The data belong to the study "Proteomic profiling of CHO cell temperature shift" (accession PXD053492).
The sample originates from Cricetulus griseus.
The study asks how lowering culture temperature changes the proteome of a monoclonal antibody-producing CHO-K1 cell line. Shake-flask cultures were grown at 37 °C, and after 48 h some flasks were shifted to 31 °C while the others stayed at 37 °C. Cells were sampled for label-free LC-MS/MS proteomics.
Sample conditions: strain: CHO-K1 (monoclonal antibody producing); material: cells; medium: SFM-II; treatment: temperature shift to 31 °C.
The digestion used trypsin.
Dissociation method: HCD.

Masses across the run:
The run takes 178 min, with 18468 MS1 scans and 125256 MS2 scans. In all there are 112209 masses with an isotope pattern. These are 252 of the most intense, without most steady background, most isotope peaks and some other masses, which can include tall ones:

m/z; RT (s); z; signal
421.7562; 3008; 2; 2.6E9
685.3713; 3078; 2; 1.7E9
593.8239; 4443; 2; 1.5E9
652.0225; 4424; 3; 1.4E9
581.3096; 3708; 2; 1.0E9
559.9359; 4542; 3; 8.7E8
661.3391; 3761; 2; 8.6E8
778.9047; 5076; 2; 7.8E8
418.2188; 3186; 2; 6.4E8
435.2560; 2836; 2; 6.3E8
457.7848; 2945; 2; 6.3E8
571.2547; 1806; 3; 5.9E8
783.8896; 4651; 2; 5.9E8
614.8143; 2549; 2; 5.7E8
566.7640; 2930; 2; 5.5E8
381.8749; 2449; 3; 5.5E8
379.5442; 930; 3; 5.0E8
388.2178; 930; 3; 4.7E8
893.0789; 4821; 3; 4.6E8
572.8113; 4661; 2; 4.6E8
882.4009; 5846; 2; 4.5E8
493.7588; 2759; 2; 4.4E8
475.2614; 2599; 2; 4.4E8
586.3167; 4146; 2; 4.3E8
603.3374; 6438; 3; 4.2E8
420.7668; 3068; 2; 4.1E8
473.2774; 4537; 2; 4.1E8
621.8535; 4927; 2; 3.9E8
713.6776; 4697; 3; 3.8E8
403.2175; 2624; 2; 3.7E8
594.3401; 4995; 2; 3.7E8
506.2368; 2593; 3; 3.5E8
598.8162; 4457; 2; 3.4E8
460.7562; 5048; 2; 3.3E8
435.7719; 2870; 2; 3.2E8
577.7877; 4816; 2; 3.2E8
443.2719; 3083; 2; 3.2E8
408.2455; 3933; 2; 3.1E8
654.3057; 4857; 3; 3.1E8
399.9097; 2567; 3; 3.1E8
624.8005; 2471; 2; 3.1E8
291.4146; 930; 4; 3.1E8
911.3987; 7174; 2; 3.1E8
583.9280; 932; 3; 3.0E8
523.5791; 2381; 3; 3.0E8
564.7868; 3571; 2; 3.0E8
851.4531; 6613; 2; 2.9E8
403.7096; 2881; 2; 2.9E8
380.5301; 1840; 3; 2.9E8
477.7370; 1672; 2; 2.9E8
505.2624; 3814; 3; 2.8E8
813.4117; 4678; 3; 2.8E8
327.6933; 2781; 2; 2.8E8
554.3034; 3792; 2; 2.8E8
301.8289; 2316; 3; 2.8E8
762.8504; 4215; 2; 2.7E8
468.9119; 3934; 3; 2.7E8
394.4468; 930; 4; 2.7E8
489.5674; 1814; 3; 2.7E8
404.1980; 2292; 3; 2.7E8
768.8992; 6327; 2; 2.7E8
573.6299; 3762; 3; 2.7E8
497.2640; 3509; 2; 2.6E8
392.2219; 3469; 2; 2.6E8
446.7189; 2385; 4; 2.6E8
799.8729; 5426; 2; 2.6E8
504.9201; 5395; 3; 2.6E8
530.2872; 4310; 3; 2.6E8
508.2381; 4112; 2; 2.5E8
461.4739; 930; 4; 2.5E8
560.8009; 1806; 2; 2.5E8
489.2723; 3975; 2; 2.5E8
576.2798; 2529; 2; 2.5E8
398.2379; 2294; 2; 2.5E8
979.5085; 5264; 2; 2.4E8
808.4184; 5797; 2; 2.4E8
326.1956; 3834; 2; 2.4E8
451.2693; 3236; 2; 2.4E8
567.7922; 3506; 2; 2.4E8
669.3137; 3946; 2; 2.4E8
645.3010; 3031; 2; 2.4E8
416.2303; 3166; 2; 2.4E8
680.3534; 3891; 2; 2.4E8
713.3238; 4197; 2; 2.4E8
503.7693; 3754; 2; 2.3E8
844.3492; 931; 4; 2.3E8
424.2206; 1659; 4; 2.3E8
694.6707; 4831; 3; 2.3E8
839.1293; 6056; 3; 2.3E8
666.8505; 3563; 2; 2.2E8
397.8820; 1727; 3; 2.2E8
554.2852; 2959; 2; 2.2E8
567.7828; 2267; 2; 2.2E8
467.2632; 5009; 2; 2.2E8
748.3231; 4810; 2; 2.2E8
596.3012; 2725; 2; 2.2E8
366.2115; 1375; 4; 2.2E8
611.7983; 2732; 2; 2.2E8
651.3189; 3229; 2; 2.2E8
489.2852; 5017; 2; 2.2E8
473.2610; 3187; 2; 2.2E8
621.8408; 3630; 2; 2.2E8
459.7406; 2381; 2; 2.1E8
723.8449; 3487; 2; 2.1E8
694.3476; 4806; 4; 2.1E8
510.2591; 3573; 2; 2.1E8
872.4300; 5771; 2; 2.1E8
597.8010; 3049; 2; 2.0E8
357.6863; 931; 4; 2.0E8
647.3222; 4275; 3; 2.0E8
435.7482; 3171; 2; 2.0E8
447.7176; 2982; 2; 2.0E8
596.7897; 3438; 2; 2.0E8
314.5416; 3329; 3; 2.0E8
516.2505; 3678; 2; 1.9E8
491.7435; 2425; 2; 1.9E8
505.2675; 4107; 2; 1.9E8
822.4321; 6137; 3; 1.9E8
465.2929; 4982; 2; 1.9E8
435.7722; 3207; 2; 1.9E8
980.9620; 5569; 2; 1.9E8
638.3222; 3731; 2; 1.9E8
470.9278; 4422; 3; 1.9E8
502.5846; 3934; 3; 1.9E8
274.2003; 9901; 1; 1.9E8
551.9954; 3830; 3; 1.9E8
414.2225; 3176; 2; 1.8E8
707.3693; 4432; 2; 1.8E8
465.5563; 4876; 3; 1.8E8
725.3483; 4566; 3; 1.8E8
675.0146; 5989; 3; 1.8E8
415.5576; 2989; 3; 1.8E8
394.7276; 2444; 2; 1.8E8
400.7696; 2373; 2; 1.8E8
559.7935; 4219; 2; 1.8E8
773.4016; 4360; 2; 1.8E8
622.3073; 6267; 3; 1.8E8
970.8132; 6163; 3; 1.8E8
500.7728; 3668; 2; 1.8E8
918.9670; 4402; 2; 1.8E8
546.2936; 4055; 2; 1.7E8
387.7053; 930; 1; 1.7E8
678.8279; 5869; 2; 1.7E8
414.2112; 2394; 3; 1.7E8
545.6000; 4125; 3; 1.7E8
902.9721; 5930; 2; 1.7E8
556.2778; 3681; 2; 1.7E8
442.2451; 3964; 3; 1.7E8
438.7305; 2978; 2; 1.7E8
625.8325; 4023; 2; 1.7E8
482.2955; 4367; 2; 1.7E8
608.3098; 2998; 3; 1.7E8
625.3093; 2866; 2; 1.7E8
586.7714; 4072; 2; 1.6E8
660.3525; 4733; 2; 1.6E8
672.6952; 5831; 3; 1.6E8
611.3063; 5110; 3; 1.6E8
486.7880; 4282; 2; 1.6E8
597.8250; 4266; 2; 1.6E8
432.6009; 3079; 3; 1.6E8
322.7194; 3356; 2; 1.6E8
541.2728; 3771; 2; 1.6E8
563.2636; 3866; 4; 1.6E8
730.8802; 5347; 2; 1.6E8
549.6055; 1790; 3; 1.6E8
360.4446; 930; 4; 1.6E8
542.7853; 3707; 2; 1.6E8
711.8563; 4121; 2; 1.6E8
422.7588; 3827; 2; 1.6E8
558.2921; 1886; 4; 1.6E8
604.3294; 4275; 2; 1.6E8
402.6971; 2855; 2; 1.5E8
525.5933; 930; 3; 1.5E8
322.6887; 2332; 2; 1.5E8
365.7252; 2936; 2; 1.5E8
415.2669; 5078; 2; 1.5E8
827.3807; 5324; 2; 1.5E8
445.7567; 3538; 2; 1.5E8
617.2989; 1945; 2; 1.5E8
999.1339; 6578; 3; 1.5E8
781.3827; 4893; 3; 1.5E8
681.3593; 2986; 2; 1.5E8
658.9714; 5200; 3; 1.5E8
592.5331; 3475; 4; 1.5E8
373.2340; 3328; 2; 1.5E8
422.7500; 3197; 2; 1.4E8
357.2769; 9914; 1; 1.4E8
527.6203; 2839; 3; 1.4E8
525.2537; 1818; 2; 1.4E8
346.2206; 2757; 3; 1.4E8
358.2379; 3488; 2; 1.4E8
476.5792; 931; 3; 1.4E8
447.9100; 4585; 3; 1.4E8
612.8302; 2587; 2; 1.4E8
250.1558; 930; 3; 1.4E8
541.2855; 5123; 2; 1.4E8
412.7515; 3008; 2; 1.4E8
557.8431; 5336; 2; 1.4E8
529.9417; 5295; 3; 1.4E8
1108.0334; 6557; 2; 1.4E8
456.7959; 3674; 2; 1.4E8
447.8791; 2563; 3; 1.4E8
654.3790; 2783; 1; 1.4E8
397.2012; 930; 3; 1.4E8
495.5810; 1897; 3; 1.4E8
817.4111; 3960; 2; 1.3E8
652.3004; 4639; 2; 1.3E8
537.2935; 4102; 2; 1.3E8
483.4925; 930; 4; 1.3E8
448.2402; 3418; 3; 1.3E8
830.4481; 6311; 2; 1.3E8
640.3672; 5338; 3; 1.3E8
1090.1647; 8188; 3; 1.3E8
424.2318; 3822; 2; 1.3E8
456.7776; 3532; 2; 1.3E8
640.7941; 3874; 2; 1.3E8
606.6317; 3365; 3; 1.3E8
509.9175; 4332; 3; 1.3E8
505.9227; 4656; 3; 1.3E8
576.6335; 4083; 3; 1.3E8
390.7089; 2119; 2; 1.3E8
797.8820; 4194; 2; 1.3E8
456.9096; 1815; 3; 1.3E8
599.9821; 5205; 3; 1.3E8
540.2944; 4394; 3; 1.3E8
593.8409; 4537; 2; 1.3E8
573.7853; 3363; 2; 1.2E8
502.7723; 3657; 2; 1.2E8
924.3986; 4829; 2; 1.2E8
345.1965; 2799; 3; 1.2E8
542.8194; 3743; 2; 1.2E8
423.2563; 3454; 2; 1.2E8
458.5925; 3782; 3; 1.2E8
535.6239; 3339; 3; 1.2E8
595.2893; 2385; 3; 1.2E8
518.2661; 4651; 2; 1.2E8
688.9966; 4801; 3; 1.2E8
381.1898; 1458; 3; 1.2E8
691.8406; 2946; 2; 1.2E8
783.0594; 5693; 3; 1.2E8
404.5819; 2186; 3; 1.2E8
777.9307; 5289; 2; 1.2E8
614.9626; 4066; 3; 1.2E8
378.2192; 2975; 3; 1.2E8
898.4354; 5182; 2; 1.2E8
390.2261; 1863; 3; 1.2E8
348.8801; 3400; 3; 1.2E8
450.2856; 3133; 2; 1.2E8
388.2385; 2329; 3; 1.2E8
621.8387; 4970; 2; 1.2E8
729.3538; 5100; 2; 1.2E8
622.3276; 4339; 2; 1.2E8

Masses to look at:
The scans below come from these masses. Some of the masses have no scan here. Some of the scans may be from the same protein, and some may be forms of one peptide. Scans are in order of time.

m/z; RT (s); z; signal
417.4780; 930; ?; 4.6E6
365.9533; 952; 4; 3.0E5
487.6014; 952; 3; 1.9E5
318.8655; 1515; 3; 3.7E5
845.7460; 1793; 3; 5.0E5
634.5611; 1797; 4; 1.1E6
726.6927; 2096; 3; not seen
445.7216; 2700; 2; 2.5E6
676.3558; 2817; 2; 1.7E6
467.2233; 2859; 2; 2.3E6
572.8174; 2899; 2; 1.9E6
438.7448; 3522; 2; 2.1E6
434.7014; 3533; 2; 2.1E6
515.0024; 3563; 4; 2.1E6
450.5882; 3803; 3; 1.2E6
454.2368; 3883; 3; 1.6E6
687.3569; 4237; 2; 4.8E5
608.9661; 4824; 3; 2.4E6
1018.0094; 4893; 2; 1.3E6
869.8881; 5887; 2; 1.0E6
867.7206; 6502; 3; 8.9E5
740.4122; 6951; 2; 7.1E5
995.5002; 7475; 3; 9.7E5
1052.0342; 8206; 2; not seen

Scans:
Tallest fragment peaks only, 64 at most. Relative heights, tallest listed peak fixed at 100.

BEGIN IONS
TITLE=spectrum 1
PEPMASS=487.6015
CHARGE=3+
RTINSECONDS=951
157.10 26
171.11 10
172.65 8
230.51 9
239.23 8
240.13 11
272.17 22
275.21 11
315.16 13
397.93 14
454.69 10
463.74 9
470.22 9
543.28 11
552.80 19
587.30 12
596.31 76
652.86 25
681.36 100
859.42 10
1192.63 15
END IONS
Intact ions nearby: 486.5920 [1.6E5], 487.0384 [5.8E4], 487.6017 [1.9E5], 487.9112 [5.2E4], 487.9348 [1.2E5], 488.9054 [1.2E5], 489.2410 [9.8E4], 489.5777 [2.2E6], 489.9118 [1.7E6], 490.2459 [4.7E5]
Best match: VGISTENKEVEKK
Probability: 0.99
From: Proteasome activator subunit 3 interacting protein 1 (A0A8C2MC18)
Assignments:
b2 157.10
int GI 171.11
y2 275.21
y9++ 552.80
b6 587.30
y10++ 596.31
y11++ 652.86
y12++ 681.36

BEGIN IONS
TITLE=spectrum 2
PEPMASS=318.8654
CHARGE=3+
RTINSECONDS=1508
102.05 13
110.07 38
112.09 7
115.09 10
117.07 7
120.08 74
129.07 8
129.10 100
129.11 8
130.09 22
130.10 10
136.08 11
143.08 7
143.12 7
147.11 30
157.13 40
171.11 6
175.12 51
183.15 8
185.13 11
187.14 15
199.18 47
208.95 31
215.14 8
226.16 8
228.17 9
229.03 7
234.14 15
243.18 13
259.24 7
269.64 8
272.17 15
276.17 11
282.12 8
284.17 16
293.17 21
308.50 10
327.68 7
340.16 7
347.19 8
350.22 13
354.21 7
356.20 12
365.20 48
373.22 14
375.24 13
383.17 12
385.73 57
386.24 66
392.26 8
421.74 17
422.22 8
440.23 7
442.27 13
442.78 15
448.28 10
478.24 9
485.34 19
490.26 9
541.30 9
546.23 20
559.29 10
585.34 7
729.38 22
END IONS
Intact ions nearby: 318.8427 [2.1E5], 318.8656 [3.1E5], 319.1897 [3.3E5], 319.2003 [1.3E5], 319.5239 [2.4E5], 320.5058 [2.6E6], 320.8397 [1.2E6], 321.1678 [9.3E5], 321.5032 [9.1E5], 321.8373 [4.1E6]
Best match: ALAAVRPTR
Probability: 0.99
From: GAS2-like protein 1 (I79_012508, G3HP06)
Assignments:
imm R-NH3 112.09
imm R 129.11
a2 157.13
y1 175.12
b2 185.13
a3 228.17
y2 276.17
y6++ 350.22
y3-NH3 356.20
y3 373.22
y7++ 385.73
y8++ 442.27

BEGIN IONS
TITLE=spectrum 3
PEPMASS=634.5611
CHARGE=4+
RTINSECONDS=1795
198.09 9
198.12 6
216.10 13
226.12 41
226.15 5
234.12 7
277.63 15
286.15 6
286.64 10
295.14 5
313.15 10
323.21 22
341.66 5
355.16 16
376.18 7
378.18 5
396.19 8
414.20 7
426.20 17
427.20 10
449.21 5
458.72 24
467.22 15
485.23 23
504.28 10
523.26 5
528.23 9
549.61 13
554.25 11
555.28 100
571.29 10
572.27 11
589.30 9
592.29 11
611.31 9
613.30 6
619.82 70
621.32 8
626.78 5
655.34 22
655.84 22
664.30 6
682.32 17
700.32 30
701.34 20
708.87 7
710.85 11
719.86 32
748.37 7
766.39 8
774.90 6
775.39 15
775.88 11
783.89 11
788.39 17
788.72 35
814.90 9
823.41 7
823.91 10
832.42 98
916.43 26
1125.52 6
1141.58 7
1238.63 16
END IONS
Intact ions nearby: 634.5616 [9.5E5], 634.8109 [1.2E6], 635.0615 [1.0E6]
Best match: ATPGASTASQPQEAPPKPAEDKKND
Probability: 0.90
From: Cleft lip and palate associated transmembrane protein 1 (Clptm1, A0A8C2LUQ0)
Assignments:
int SQ-H2O 198.09
int QP-CO 198.12
int SQ 216.10
int QP 226.12
int PK 226.15
int SQP 313.15
int PPK 323.21
int PQE 355.16
y3 376.18
int PGAST 414.20
int PQEA 426.20
y8++ 458.72
b6-H2O 467.22
b6 485.23
y4 504.28
y15+++ 555.28
y10++ 571.29
y11-NH3++ 611.31
y11++ 619.82
y12++ 655.34
y12++ isotope 655.84
y13-H2O++ 710.85
y13++ 719.86
y14++ 783.89
y23+++ 788.39
y23+++ isotope 788.72
y15-H2O++ 823.41
y15-NH3++ 823.91
y15++ 832.42
y8 916.43
y10 1141.58
y11 1238.63

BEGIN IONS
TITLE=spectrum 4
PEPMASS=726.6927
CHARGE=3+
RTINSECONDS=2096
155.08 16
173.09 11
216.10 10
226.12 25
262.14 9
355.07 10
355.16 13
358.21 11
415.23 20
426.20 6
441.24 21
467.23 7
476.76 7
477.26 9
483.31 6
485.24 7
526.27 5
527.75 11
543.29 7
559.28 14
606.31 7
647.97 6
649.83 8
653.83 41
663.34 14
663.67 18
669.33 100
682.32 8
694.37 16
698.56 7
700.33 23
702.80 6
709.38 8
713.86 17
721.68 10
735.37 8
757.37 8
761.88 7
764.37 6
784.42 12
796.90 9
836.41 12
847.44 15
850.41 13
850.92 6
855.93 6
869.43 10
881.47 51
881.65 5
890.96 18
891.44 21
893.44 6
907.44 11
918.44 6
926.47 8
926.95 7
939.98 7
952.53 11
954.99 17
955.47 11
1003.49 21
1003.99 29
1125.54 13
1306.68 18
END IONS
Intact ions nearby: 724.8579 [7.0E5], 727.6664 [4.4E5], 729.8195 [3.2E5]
Compared with scan 3, the neutral mass is about 357.16 Da lighter. The peaks in common include that scan's b6. Moved by the same mass, divided by the ion's charge: that scan's y8 to 559.28 (y5 here), y10 to 784.42 (y7 here), y11 to 881.47 (y8 here), y11++ to 441.24 (y8++ here), y12++ to 476.76 (y9++ here).
Best match: ATPGASTASQPQEAPPKPAEDK
Probability: 0.99
From: Cleft lip and palate associated transmembrane protein 1 (Clptm1, A0A8C2LUQ0)
Assignments:
b2-H2O 155.08
b2 173.09
int GAS 216.10
int PGA 226.12
y2 262.14
int PQE 355.16
int PQEA 426.20
y8++ 441.24
b6-H2O 467.23
y9++ 476.76
b6 485.24
y5 559.28
y12++ 653.83
y7 784.42
y15++ 796.90
y16++ 847.44
b18-NH3++ 850.41
y8 881.47
y18++ 926.47
y9 952.53
y19++ 954.99
y20++ 1003.49
y20++ isotope 1003.99
y12 1306.68

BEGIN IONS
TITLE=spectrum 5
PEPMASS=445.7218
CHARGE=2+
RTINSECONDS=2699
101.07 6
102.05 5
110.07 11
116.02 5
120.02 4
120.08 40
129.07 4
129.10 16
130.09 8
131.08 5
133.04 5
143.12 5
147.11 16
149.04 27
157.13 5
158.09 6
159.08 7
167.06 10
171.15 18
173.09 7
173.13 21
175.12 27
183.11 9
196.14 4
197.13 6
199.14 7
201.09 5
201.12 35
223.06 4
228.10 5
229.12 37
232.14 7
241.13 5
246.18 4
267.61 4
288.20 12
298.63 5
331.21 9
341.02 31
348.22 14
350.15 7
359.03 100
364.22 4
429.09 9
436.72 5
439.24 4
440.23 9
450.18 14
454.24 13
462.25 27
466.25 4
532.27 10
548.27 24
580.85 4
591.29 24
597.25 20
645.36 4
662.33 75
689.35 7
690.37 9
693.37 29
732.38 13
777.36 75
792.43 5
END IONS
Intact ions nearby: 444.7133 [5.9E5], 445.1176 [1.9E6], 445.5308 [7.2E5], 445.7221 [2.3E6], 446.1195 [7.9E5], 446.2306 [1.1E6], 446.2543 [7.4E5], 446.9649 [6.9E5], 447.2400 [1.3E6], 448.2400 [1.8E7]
Best match: IDAEMVGR
Probability: 0.99
From: Uridine 5'-monophosphate synthase (Umps, G3GSP0)
Assignments:
imm E 102.05
y1-NH3 158.09
y1 175.12
a2 201.12
b2 229.12
y2 232.14
y3 331.21
y4 462.25
y5 591.29
y6 662.33
y7 777.36

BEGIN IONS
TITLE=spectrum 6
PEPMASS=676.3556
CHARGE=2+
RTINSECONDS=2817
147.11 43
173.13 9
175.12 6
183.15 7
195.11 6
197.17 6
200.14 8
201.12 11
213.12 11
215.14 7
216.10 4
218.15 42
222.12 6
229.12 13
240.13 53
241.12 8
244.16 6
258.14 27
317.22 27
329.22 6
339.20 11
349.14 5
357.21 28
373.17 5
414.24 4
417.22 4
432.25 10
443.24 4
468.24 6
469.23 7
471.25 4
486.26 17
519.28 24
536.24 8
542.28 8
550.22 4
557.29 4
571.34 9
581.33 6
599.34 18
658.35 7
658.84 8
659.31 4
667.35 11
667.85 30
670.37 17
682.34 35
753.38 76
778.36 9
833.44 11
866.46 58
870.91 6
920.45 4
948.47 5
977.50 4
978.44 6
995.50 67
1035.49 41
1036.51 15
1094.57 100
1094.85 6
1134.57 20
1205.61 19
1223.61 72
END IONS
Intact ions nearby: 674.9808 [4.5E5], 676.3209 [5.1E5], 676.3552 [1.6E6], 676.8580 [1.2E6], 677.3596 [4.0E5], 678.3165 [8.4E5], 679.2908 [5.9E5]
Best match: KEVEIAYSDVAK
Probability: 0.99
From: Chloride intracellular channel protein (Clic4, A0A8C2M8T3)
Assignments:
y1 147.11
y2-H2O 200.14
y2-NH3 201.12
y2 218.15
int EV 229.12
b2-H2O 240.13
b2-NH3 241.12
b2 258.14
y3 317.22
a3 329.22
b3-H2O 339.20
b3 357.21
int SDVA 373.17
y4 432.25
b4-H2O 468.24
b4-NH3 469.23
b4 486.26
y5 519.28
a5 571.34
b5-H2O 581.33
b5 599.34
parent-H2O++ 667.35
parent-NH3++ 667.85
b6 670.37
y6 682.34
y7 753.38
b7 833.44
y8 866.46
y9-H2O 977.50
y9 995.50
b9 1035.49
y10 1094.57
b10 1134.57
b11 1205.61
y11 1223.61

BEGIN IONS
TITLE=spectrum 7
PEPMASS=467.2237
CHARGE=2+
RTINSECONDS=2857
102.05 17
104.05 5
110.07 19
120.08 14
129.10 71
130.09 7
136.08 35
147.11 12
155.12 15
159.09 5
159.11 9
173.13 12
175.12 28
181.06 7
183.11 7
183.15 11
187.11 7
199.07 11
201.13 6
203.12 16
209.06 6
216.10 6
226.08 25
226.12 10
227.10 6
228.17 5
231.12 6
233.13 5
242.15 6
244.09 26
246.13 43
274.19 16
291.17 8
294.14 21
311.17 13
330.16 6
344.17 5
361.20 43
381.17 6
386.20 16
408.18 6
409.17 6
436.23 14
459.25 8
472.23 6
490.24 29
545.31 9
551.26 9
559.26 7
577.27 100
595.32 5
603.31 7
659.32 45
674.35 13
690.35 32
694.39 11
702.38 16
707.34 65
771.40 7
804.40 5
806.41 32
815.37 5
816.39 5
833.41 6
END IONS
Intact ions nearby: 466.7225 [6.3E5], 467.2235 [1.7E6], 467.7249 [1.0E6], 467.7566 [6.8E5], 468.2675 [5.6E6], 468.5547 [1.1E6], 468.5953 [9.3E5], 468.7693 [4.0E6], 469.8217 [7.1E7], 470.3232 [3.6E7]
Best match: ENISEWR
Probability: 0.99
From: Ribose-phosphate pyrophosphokinase 1 (Prps1, A0A3L7H1I9)
Assignments:
a1 102.05
imm W 159.09
y1 175.12
a2 216.10
b2-H2O 226.08
b2 244.09
int ISE 330.16
y2-NH3 344.17
y2 361.20
y3-H2O 472.23
y3 490.24
y4-H2O 559.26
y4 577.27
y5 690.35
y6 804.40

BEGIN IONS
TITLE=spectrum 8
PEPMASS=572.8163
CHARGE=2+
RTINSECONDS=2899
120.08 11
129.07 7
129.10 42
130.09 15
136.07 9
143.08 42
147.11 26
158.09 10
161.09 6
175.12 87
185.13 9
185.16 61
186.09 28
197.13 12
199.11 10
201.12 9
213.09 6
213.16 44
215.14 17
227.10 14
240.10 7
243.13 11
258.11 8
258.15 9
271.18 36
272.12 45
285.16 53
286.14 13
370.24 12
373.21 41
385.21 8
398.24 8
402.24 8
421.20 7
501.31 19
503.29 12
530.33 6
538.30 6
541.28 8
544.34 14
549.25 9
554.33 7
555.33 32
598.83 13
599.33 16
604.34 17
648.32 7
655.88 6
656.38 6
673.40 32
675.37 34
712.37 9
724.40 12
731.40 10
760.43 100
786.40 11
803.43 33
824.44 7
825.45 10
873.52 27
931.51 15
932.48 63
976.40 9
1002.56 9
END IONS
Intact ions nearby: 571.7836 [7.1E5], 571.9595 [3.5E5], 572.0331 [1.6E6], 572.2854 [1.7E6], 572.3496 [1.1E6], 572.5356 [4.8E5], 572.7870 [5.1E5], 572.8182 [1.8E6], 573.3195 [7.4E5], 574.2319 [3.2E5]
Best match: AAEISTAVVQR
Probability: 0.99
From: Formin-binding protein 4 (A0A8C2N581)
Assignments:
b2 143.08
y1-NH3 158.09
y1 175.12
b3 272.12
int ISTA 373.21
b4 385.21
int AVVQ 398.24
y3 402.24
y4 501.31
y5-NH3 555.33
y6-NH3 656.38
y6 673.40
y7 760.43
y8 873.52
y9 1002.56

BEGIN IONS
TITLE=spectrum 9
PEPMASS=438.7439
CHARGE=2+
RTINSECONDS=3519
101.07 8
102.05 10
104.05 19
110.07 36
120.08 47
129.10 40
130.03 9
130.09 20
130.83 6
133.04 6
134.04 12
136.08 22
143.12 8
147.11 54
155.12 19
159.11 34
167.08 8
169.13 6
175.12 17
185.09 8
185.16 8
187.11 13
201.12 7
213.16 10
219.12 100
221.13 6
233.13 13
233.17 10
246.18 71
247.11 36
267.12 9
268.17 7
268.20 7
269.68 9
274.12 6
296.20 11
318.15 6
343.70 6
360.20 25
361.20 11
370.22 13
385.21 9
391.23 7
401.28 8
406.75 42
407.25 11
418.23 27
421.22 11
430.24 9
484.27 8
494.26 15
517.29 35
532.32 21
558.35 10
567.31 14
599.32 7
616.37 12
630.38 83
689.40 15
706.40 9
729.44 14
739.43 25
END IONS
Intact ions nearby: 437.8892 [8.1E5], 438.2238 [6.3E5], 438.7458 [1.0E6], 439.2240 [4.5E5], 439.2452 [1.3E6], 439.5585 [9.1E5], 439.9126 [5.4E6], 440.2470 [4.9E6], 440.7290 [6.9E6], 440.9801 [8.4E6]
Best match: M[Oxidation]VLVGDVK
Probability: 0.99
From: Ribose-phosphate pyrophosphokinase 1 (Prps1, A0A3L7H1I9)
Assignments:
imm M 104.05
y1-H2O 129.10
y1-NH3 130.09
y1 147.11
int VL-CO 185.16
int VL 213.16
a2 219.12
y2 246.18
b2 247.11
b3-CH4SO 296.20
b3 360.20
y3 361.20
int LVGD 385.21
parent-CH4SO++ 406.75
y4 418.23
y5 517.29
b6-CH4SO 567.31
y6 630.38
y7 729.44

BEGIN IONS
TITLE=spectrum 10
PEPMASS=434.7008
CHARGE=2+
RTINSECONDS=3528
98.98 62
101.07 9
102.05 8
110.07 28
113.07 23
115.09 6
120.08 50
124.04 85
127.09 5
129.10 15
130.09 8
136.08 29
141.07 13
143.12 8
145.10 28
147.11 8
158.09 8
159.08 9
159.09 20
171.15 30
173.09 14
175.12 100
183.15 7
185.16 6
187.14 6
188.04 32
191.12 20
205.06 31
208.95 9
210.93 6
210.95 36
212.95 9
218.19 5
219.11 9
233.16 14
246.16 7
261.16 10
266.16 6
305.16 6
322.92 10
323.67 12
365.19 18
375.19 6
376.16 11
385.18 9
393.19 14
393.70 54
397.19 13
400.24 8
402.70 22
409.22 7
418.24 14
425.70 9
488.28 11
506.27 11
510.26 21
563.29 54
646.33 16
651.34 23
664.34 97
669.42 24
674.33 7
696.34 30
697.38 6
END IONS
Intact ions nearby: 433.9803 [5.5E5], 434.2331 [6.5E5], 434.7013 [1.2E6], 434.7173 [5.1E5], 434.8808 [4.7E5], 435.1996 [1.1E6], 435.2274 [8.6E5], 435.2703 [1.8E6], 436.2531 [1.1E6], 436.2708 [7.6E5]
Best match: GM[Oxidation]TGIW[Dioxidation]R
Probability: 0.90
From: Chloride intracellular channel protein (Clic4, A0A8C2M8T3)
Assignments:
b2-CH4SO 141.07
y1-NH3 158.09
imm W 159.09
y1 175.12
b2 205.06
y5-H2O++ 323.67
y2-NH3 376.16
y2 393.19
y6-H2O++ 397.19
parent-CH4SO++ 402.70
parent-H2O++ 425.70
y3 506.27
y4 563.29
y5-H2O 646.33
y5 664.34

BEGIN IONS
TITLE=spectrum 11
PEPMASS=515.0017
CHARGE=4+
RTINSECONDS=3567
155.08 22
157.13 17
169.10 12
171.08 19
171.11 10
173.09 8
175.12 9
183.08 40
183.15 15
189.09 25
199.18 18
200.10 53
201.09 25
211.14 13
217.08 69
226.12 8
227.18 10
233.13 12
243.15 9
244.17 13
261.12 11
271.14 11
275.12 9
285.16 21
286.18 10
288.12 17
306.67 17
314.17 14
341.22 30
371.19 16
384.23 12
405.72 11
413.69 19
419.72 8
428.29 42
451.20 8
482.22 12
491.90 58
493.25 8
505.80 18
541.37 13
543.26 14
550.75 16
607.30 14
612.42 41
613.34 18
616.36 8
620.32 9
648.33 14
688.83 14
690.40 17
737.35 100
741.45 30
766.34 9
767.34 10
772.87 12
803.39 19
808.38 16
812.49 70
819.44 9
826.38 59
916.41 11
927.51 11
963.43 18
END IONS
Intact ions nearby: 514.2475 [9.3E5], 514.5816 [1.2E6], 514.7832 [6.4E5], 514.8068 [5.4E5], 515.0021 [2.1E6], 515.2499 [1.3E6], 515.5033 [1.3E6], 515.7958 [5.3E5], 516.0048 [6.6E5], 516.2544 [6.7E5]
Best match: [Acetyl]-SALGAAAPYLHHPADSHSGR
Probability: 0.99
From: COMM domain-containing protein 5 (Commd5, G3IN17)
Assignments:
a2 173.09
y1 175.12
b2-H2O 183.08
int GAA 200.10
b2 201.09
int GAAA 271.14
a3 286.18
b3 314.17
b4 371.19
y8++ 413.69
y9++ 482.22
y13+++ 491.90
y5 543.26
y10++ 550.75
y11++ 607.30
int PYLHH 648.33
y12++ 688.83
y13++ 737.35
y14++ 772.87
y15++ 808.38
y8 826.38
y9 963.43
Probable second peptide in the scan: TDAEALPALK, charge 2, m/z 514.78; its peaks: b2 217.08, b3 288.12, y4 428.29, y5 541.37, y7 741.45, y8 812.49, y9 927.51

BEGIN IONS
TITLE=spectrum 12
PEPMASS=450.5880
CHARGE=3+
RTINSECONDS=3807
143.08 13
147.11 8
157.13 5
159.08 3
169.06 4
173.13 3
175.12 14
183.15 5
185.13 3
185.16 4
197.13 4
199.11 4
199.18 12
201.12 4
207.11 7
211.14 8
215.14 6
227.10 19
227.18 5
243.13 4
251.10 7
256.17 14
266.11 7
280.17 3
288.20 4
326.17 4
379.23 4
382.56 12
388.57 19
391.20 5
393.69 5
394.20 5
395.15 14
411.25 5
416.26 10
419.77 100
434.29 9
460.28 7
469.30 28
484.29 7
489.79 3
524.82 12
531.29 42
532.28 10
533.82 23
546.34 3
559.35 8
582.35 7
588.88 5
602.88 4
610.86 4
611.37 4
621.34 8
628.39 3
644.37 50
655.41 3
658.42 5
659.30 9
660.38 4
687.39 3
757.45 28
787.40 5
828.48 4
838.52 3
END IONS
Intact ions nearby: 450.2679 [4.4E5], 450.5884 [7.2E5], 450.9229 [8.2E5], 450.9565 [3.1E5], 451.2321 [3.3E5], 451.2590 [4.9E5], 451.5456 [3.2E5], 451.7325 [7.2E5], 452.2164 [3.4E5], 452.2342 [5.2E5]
Best match: EGPEVPLSLRPR
Probability: 0.99
From: GAS2-like protein 1 (I79_012508, G3HP06)
Assignments:
a2 159.08
b2-H2O 169.06
int LS-CO 173.13
y1 175.12
int PL-CO 183.15
int VP 197.13
int PE-CO 199.11
int LS 201.12
int PL 211.14
int PE 227.10
b3-H2O 266.11
int PEV 326.17
y10+++ 388.57
b4-H2O 395.15
y7++ 419.77
y8++ 469.30
y9-H2O++ 524.82
b10-NH3++ 531.29
y9++ 533.82
y10++ 582.35
y11++ 610.86
y5 628.39
y7 838.52
Probable second peptide in the scan: AALLDQIR, charge 2, m/z 450.27; its peaks: b2 143.08, b3 256.17, y2 288.20, y3 416.26, y5 644.37, y6 757.45

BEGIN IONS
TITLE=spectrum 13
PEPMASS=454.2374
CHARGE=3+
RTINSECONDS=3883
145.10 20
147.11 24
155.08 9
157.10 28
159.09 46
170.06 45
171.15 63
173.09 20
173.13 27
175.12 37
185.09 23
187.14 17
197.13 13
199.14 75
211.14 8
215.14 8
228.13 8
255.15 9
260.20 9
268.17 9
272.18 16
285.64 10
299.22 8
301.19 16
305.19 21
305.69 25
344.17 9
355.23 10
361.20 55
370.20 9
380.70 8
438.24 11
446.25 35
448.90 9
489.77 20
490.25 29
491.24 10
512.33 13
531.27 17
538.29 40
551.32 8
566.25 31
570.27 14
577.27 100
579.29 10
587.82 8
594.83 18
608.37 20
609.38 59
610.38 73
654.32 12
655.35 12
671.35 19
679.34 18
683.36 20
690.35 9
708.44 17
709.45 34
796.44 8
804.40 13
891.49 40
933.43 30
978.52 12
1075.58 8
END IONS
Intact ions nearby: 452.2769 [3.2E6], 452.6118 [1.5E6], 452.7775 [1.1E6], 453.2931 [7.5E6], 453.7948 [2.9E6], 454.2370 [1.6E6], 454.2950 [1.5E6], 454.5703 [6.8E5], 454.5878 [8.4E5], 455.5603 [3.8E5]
Relative to scan 7, this peptide measures about 427.26 Da heavier. Recurring here: that scan's y1, y2, y3, y4, y5 and y6. Moved by the same mass: that scan's b2 to 671.35 (b5 here).
Best match: WIKENISEWR
Probability: 0.99
From: Ribose-phosphate pyrophosphokinase 1 (Prps1, A0A3L7H1I9)
Assignments:
imm W 159.09
y1 175.12
a2 272.18
y2-NH3 344.17
y2 361.20
y3 490.25
y8++ 531.27
y4 577.27
y9++ 587.82
b5-NH3 654.32
b5 671.35
y5 690.35
y6 804.40
y7 933.43
Probable second peptide in the scan: ATLPSPDKLSGFK, charge 3, m/z 454.25; its peaks: y1 147.11, b2 173.09, y4 438.24, y5 551.32, y8 891.49, y9 978.52, y10 1075.58

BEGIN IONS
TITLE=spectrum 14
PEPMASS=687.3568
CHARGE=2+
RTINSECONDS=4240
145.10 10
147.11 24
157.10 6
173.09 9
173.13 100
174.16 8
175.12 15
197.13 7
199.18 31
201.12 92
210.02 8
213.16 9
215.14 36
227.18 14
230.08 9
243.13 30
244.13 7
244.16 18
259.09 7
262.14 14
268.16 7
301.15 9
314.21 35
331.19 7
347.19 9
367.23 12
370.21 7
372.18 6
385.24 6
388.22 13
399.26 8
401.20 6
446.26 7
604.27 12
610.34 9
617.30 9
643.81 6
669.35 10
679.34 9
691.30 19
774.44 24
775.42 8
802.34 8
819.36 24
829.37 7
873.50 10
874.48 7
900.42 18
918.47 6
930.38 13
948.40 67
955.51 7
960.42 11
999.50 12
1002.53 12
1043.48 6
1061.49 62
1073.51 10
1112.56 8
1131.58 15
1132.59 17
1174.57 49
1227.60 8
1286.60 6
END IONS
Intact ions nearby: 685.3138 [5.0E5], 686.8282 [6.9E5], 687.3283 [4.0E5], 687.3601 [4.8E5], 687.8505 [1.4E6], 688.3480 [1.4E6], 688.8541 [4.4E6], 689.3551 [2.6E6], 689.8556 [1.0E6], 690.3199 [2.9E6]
Best match: LEEEVSQLVAEK
Probability: 0.99
From: Inositol 1,4,5-trisphosphate receptor-interacting protein (Itprip, A0A061I7P0)
Assignments:
y1 147.11
a2 215.14
b2 243.13
y3 347.19
b3 372.18
y4 446.26
y7 774.44
y8 873.50
y10 1131.58
y10 isotope 1132.59
b11 1227.60

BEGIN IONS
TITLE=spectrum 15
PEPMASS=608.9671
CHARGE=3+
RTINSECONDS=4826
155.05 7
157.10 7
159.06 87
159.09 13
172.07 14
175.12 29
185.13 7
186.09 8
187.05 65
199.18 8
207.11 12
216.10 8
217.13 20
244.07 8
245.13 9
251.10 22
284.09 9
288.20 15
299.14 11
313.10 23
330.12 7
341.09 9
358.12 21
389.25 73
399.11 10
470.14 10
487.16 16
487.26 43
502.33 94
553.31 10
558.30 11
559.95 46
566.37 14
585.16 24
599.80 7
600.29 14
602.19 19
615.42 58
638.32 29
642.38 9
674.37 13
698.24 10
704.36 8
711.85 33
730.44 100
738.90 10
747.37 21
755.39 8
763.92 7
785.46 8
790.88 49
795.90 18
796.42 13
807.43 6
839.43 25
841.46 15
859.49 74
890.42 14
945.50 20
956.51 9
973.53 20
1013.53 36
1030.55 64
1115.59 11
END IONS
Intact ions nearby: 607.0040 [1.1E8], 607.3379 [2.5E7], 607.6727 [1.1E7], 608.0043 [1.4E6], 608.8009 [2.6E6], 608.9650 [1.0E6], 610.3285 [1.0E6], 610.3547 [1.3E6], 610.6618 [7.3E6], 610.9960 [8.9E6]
Best match: FPSAFC[Carbamidomethyl]GIC[Carbamidomethyl]GLKPTGGR
Probability: 0.99
From: Fatty-acid amide hydrolase 1 (Faah, G3GYM8)
Assignments:
y1 175.12
int TGG 216.10
a2 217.13
b2 245.13
y5 487.26
y11++ 558.30
y16+++ 559.95
y12++ 638.32
y13++ 711.85
y14++ 747.37
y8 785.46
y15++ 790.88
y9 945.50
y11 1115.59

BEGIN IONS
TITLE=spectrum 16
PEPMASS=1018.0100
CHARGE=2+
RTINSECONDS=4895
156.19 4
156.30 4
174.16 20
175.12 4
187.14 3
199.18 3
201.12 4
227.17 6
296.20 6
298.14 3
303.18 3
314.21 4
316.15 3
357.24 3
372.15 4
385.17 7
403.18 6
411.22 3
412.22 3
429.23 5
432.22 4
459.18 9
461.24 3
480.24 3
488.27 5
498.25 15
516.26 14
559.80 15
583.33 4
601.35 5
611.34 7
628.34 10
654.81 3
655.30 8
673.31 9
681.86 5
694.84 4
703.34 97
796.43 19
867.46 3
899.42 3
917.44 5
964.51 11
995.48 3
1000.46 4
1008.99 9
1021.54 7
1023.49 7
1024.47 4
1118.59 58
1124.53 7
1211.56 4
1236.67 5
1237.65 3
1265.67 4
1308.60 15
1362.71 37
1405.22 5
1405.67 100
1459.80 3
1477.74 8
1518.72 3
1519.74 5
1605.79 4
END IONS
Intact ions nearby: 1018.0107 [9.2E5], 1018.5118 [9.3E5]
Best match: TLSGAQDPFPGPAPAPVEGAR
Probability: 0.99
From: WD repeat-containing protein 46 (Wdr46, A0A9J7J6X9)
Assignments:
y1 175.12
a2 187.14
y3 303.18
int GAQD 372.15
b5-H2O 412.22
y4 432.22
y12++ 559.80
y6 628.34
b7-H2O 655.30
b7 673.31
y14++ 681.86
y8 796.43
y9 867.46
b9-H2O 899.42
b9 917.44
y10 964.51
parent-H2O++ 1008.99
y11 1021.54
y12 1118.59
y13 1265.67
y14 1362.71
y15 1477.74
y16 1605.79

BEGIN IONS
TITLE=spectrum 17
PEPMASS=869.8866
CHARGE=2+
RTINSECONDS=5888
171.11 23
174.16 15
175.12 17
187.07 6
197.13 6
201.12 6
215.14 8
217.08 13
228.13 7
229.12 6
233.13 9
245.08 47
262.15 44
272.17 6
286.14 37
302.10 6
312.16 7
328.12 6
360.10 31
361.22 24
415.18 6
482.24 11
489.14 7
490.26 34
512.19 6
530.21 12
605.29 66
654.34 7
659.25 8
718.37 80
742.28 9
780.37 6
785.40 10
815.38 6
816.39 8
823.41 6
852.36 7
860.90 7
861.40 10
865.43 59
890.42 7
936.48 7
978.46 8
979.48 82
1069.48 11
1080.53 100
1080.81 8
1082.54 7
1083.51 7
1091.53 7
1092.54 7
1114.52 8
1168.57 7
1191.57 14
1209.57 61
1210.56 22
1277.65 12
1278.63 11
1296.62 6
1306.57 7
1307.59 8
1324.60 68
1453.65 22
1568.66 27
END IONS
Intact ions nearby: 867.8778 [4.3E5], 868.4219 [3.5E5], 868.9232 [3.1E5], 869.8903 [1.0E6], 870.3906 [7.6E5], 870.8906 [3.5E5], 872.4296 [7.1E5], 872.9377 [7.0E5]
Best match: GLDEDETNFLDEVSR
Probability: 0.99
From: Proteasome activator subunit 3 interacting protein 1 (A0A8C2MC18)
Assignments:
b2 171.11
y1 175.12
int LD-CO 201.12
int DE-CO 217.08
int LD 229.12
int DE 245.08
y2 262.15
b3 286.14
int DED 360.10
y3 361.22
b4 415.18
y4 490.26
b5-H2O 512.19
b5 530.21
y5 605.29
b6 659.25
y6 718.37
b7-H2O 742.28
y7 865.43
y8 979.48
y9 1080.53
y10-H2O 1191.57
y10 1209.57
y11-NH3 1307.59
y11 1324.60
y12 1453.65
y13 1568.66

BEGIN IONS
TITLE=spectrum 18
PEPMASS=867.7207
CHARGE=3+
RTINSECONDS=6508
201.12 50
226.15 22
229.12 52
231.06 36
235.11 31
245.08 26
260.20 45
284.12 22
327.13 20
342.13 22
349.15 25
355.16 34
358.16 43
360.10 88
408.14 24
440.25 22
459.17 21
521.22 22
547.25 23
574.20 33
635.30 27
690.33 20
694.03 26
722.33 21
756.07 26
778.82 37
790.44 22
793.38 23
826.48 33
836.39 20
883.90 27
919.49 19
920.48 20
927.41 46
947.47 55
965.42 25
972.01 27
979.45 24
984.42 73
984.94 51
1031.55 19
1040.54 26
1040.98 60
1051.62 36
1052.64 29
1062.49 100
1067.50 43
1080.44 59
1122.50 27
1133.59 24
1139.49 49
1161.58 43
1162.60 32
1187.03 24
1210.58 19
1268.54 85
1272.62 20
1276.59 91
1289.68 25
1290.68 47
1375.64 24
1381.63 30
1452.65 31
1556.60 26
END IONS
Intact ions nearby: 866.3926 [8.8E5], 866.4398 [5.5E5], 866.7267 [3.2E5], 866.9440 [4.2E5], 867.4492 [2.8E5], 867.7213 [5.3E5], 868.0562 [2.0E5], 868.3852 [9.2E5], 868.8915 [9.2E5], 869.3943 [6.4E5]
Best match: LDEYLNSPLPDEIDENSMEDIK and a sodium ion in place of a proton (+21.982 Da), position not fixed by the fragments
Probability: 0.90
From: Chloride intracellular channel protein (Clic4, A0A8C2M8T3)
Assignments:
a2 201.12
b2 229.12
y2 260.20
b3 358.16
int DEY 408.14
b4 521.22
y5 635.30
y6 722.33
y13++ 778.82
y7 836.39
y15++ 883.90
y16++ 927.41
y8 965.42
y17++ 984.42
y18++ 1040.98
y9 1080.44
y19++ 1122.50
y20++ 1187.03

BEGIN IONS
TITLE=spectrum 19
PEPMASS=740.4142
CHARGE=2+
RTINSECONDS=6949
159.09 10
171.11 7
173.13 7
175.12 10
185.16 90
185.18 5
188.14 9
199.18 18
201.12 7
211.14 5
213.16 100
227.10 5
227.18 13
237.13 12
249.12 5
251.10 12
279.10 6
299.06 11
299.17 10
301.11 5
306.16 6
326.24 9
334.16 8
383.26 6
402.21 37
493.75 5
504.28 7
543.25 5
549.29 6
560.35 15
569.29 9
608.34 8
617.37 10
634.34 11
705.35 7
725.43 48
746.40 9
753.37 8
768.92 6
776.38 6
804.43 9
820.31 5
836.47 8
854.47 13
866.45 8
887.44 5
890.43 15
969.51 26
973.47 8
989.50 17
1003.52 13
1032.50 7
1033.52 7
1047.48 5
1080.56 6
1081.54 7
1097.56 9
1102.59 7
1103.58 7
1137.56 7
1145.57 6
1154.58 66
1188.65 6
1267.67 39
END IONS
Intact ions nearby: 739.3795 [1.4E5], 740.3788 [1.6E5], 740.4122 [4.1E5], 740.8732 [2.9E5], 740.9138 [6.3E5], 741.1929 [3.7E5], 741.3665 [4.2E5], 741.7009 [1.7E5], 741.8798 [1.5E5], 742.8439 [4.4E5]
Best match: VLLGQDEPLIHVF
Probability: 0.99
From: Transmembrane protein (H671_4g13125, A0A061I2J5)
Assignments:
int LG 171.11
a2 185.16
int LL-CO 199.18
int PL 211.14
b2 213.16
int EP 227.10
int LL 227.18
int HV 237.13
int LGQ 299.17
b3 326.24
b4 383.26
y3 402.21
y9++ 549.29
int PLIHV 560.35
y10-NH3++ 569.29
b11++ 608.34
y11++ 634.34
y6 725.43
y7-H2O 836.47
y7 854.47
y8 969.51
y9 1097.56
y10-NH3 1137.56
y10 1154.58
y11 1267.67

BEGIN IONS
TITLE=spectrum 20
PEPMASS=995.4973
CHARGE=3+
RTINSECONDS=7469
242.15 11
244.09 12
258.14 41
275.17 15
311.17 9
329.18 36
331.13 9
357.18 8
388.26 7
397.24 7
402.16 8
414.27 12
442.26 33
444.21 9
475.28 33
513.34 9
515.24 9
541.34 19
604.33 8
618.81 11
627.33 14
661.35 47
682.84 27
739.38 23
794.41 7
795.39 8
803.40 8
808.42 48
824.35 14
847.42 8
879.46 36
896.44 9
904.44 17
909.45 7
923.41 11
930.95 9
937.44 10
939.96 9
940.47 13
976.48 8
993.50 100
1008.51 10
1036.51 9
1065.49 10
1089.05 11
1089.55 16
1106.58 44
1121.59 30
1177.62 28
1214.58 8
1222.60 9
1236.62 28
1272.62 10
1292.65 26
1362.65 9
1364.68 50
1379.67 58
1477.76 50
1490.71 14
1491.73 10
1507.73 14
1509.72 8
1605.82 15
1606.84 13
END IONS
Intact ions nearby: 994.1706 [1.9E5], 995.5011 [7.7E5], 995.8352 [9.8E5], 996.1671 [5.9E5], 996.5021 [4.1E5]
Best match: SGLALVSQHDIDQLQSDAINAFGESLQK
Probability: 0.99
From: Nuclear pore complex protein Nup205 (I79_007312, G3HA69)
Assignments:
int QL 242.15
int DQ 244.09
b3 258.14
y2 275.17
b4-H2O 311.17
b4 329.18
int QSD 331.13
int IDQ 357.18
y3 388.26
int QSDA 402.16
a5 414.27
b5 442.26
int LQSD 444.21
y4 475.28
a6 513.34
b6 541.34
y5 604.33
b12++ 618.81
y6 661.35
b13++ 682.84
b14++ 739.38
b15-H2O++ 794.41
y7 808.42
y8 879.46
b17++ 904.44
b18-H2O++ 930.95
b18++ 939.96
b18++ isotope 940.47
y9-NH3 976.48
y9 993.50
b10 1008.51
b21++ 1089.05
y10-NH3 1089.55
y10 1106.58
b11 1121.59
y11 1177.62
b12 1236.62
y12 1292.65
y13-NH3 1362.65
b13 1364.68
y13 1379.67
b14 1477.76
y14-NH3 1490.71
y14 1507.73
b15 1605.82

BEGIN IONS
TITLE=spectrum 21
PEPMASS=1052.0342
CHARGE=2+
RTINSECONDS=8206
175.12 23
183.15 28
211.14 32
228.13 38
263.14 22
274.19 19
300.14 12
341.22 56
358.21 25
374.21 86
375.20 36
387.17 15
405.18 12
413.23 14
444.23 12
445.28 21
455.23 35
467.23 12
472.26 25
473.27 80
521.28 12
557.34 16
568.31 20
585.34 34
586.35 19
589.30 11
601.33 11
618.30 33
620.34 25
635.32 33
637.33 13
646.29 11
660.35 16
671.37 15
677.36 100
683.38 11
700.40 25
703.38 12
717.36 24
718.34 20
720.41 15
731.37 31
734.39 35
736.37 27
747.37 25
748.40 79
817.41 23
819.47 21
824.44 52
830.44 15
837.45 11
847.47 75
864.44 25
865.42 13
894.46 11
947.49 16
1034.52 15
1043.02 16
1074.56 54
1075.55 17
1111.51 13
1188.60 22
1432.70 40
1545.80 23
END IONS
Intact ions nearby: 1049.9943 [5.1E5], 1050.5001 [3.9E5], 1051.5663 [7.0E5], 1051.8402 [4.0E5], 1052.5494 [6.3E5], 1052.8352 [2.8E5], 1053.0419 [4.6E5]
Best match: TDVNKIEEFLEEVLCPPK
Probability: 0.55
From: Chloride intracellular channel protein (Clic4, A0A8C2M8T3), if the peptide is right
Assignments:
y3 341.22
y4 444.23
b6 671.37
b14++ 830.44
y14++ 837.45
y15++ 894.46
parent-H2O++ 1043.02
y12 1432.70
y13 1545.80

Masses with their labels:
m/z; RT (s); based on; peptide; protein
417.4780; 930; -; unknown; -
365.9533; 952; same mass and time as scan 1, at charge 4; VGISTENKEVEKK; Proteasome activator subunit 3 interacting protein 1 (A0A8C2MC18)
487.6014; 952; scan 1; VGISTENKEVEKK; Proteasome activator subunit 3 interacting protein 1 (A0A8C2MC18)
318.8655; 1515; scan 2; ALAAVRPTR; GAS2-like protein 1 (G3HP06)
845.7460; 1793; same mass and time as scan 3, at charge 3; ATPGASTASQPQEAPPKPAEDKKND; Clptm1
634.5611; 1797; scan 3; ATPGASTASQPQEAPPKPAEDKKND; Clptm1
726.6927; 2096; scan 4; ATPGASTASQPQEAPPKPAEDK; Clptm1
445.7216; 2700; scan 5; IDAEMVGR; Umps
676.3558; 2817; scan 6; KEVEIAYSDVAK; Clic4
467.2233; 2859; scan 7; ENISEWR; Prps1
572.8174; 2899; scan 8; AAEISTAVVQR; Formin-binding protein 4 (A0A8C2N581)
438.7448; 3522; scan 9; M[Oxidation]VLVGDVK; Prps1
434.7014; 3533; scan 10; GM[Oxidation]TGIW[Dioxidation]R; Clic4
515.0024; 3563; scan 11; [Acetyl]-SALGAAAPYLHHPADSHSGR; Commd5
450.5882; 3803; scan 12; EGPEVPLSLRPR; GAS2-like protein 1 (G3HP06)
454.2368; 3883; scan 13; WIKENISEWR; Prps1
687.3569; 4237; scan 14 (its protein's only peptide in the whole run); LEEEVSQLVAEK; Itprip (rests on one peptide)
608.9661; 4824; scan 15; FPSAFC[Carbamidomethyl]GIC[Carbamidomethyl]GLKPTGGR; Faah
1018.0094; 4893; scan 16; TLSGAQDPFPGPAPAPVEGAR; Wdr46
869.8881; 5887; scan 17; GLDEDETNFLDEVSR; Proteasome activator subunit 3 interacting protein 1 (A0A8C2MC18)
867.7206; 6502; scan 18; LDEYLNSPLPDEIDENSMEDIK + a sodium ion in place of a proton (+21.982 Da) (site open); Clic4
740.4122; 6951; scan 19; VLLGQDEPLIHVF; Transmembrane protein (A0A061I2J5)
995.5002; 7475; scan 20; SGLALVSQHDIDQLQSDAINAFGESLQK; Nuclear pore complex protein Nup205 (G3HA69)
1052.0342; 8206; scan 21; TDVNKIEEFLEEVLCPPK (uncertain); Clic4, if the peptide is right

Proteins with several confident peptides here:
- Scans 1 and 17: 2 peptides of Proteasome activator subunit 3 interacting protein 1 (A0A8C2MC18). These scans cover residues 81-95 and 125-137 of its 256 residues.
- Scans 2 and 12: 2 peptides of GAS2-like protein 1 (I79_012508, G3HP06). These scans cover residues 75-83 and 349-360 of its 697 residues.
- Scans 3 and 4: 2 peptides of Cleft lip and palate associated transmembrane protein 1 (Clptm1, A0A8C2LUQ0). These scans cover residues 640-664 of its 664 residues.
- Scans 6, 10 and 18: 3 peptides of Chloride intracellular channel protein (Clic4, A0A8C2M8T3). These scans cover residues 151-172, 213-219 and 238-249 of its 253 residues. Scan 21 may belong here too.
- Scans 7, 9 and 13: 3 peptides of Ribose-phosphate pyrophosphokinase 1 (Prps1, A0A3L7H1I9). These scans cover residues 154-163 and 205-212 of its 318 residues.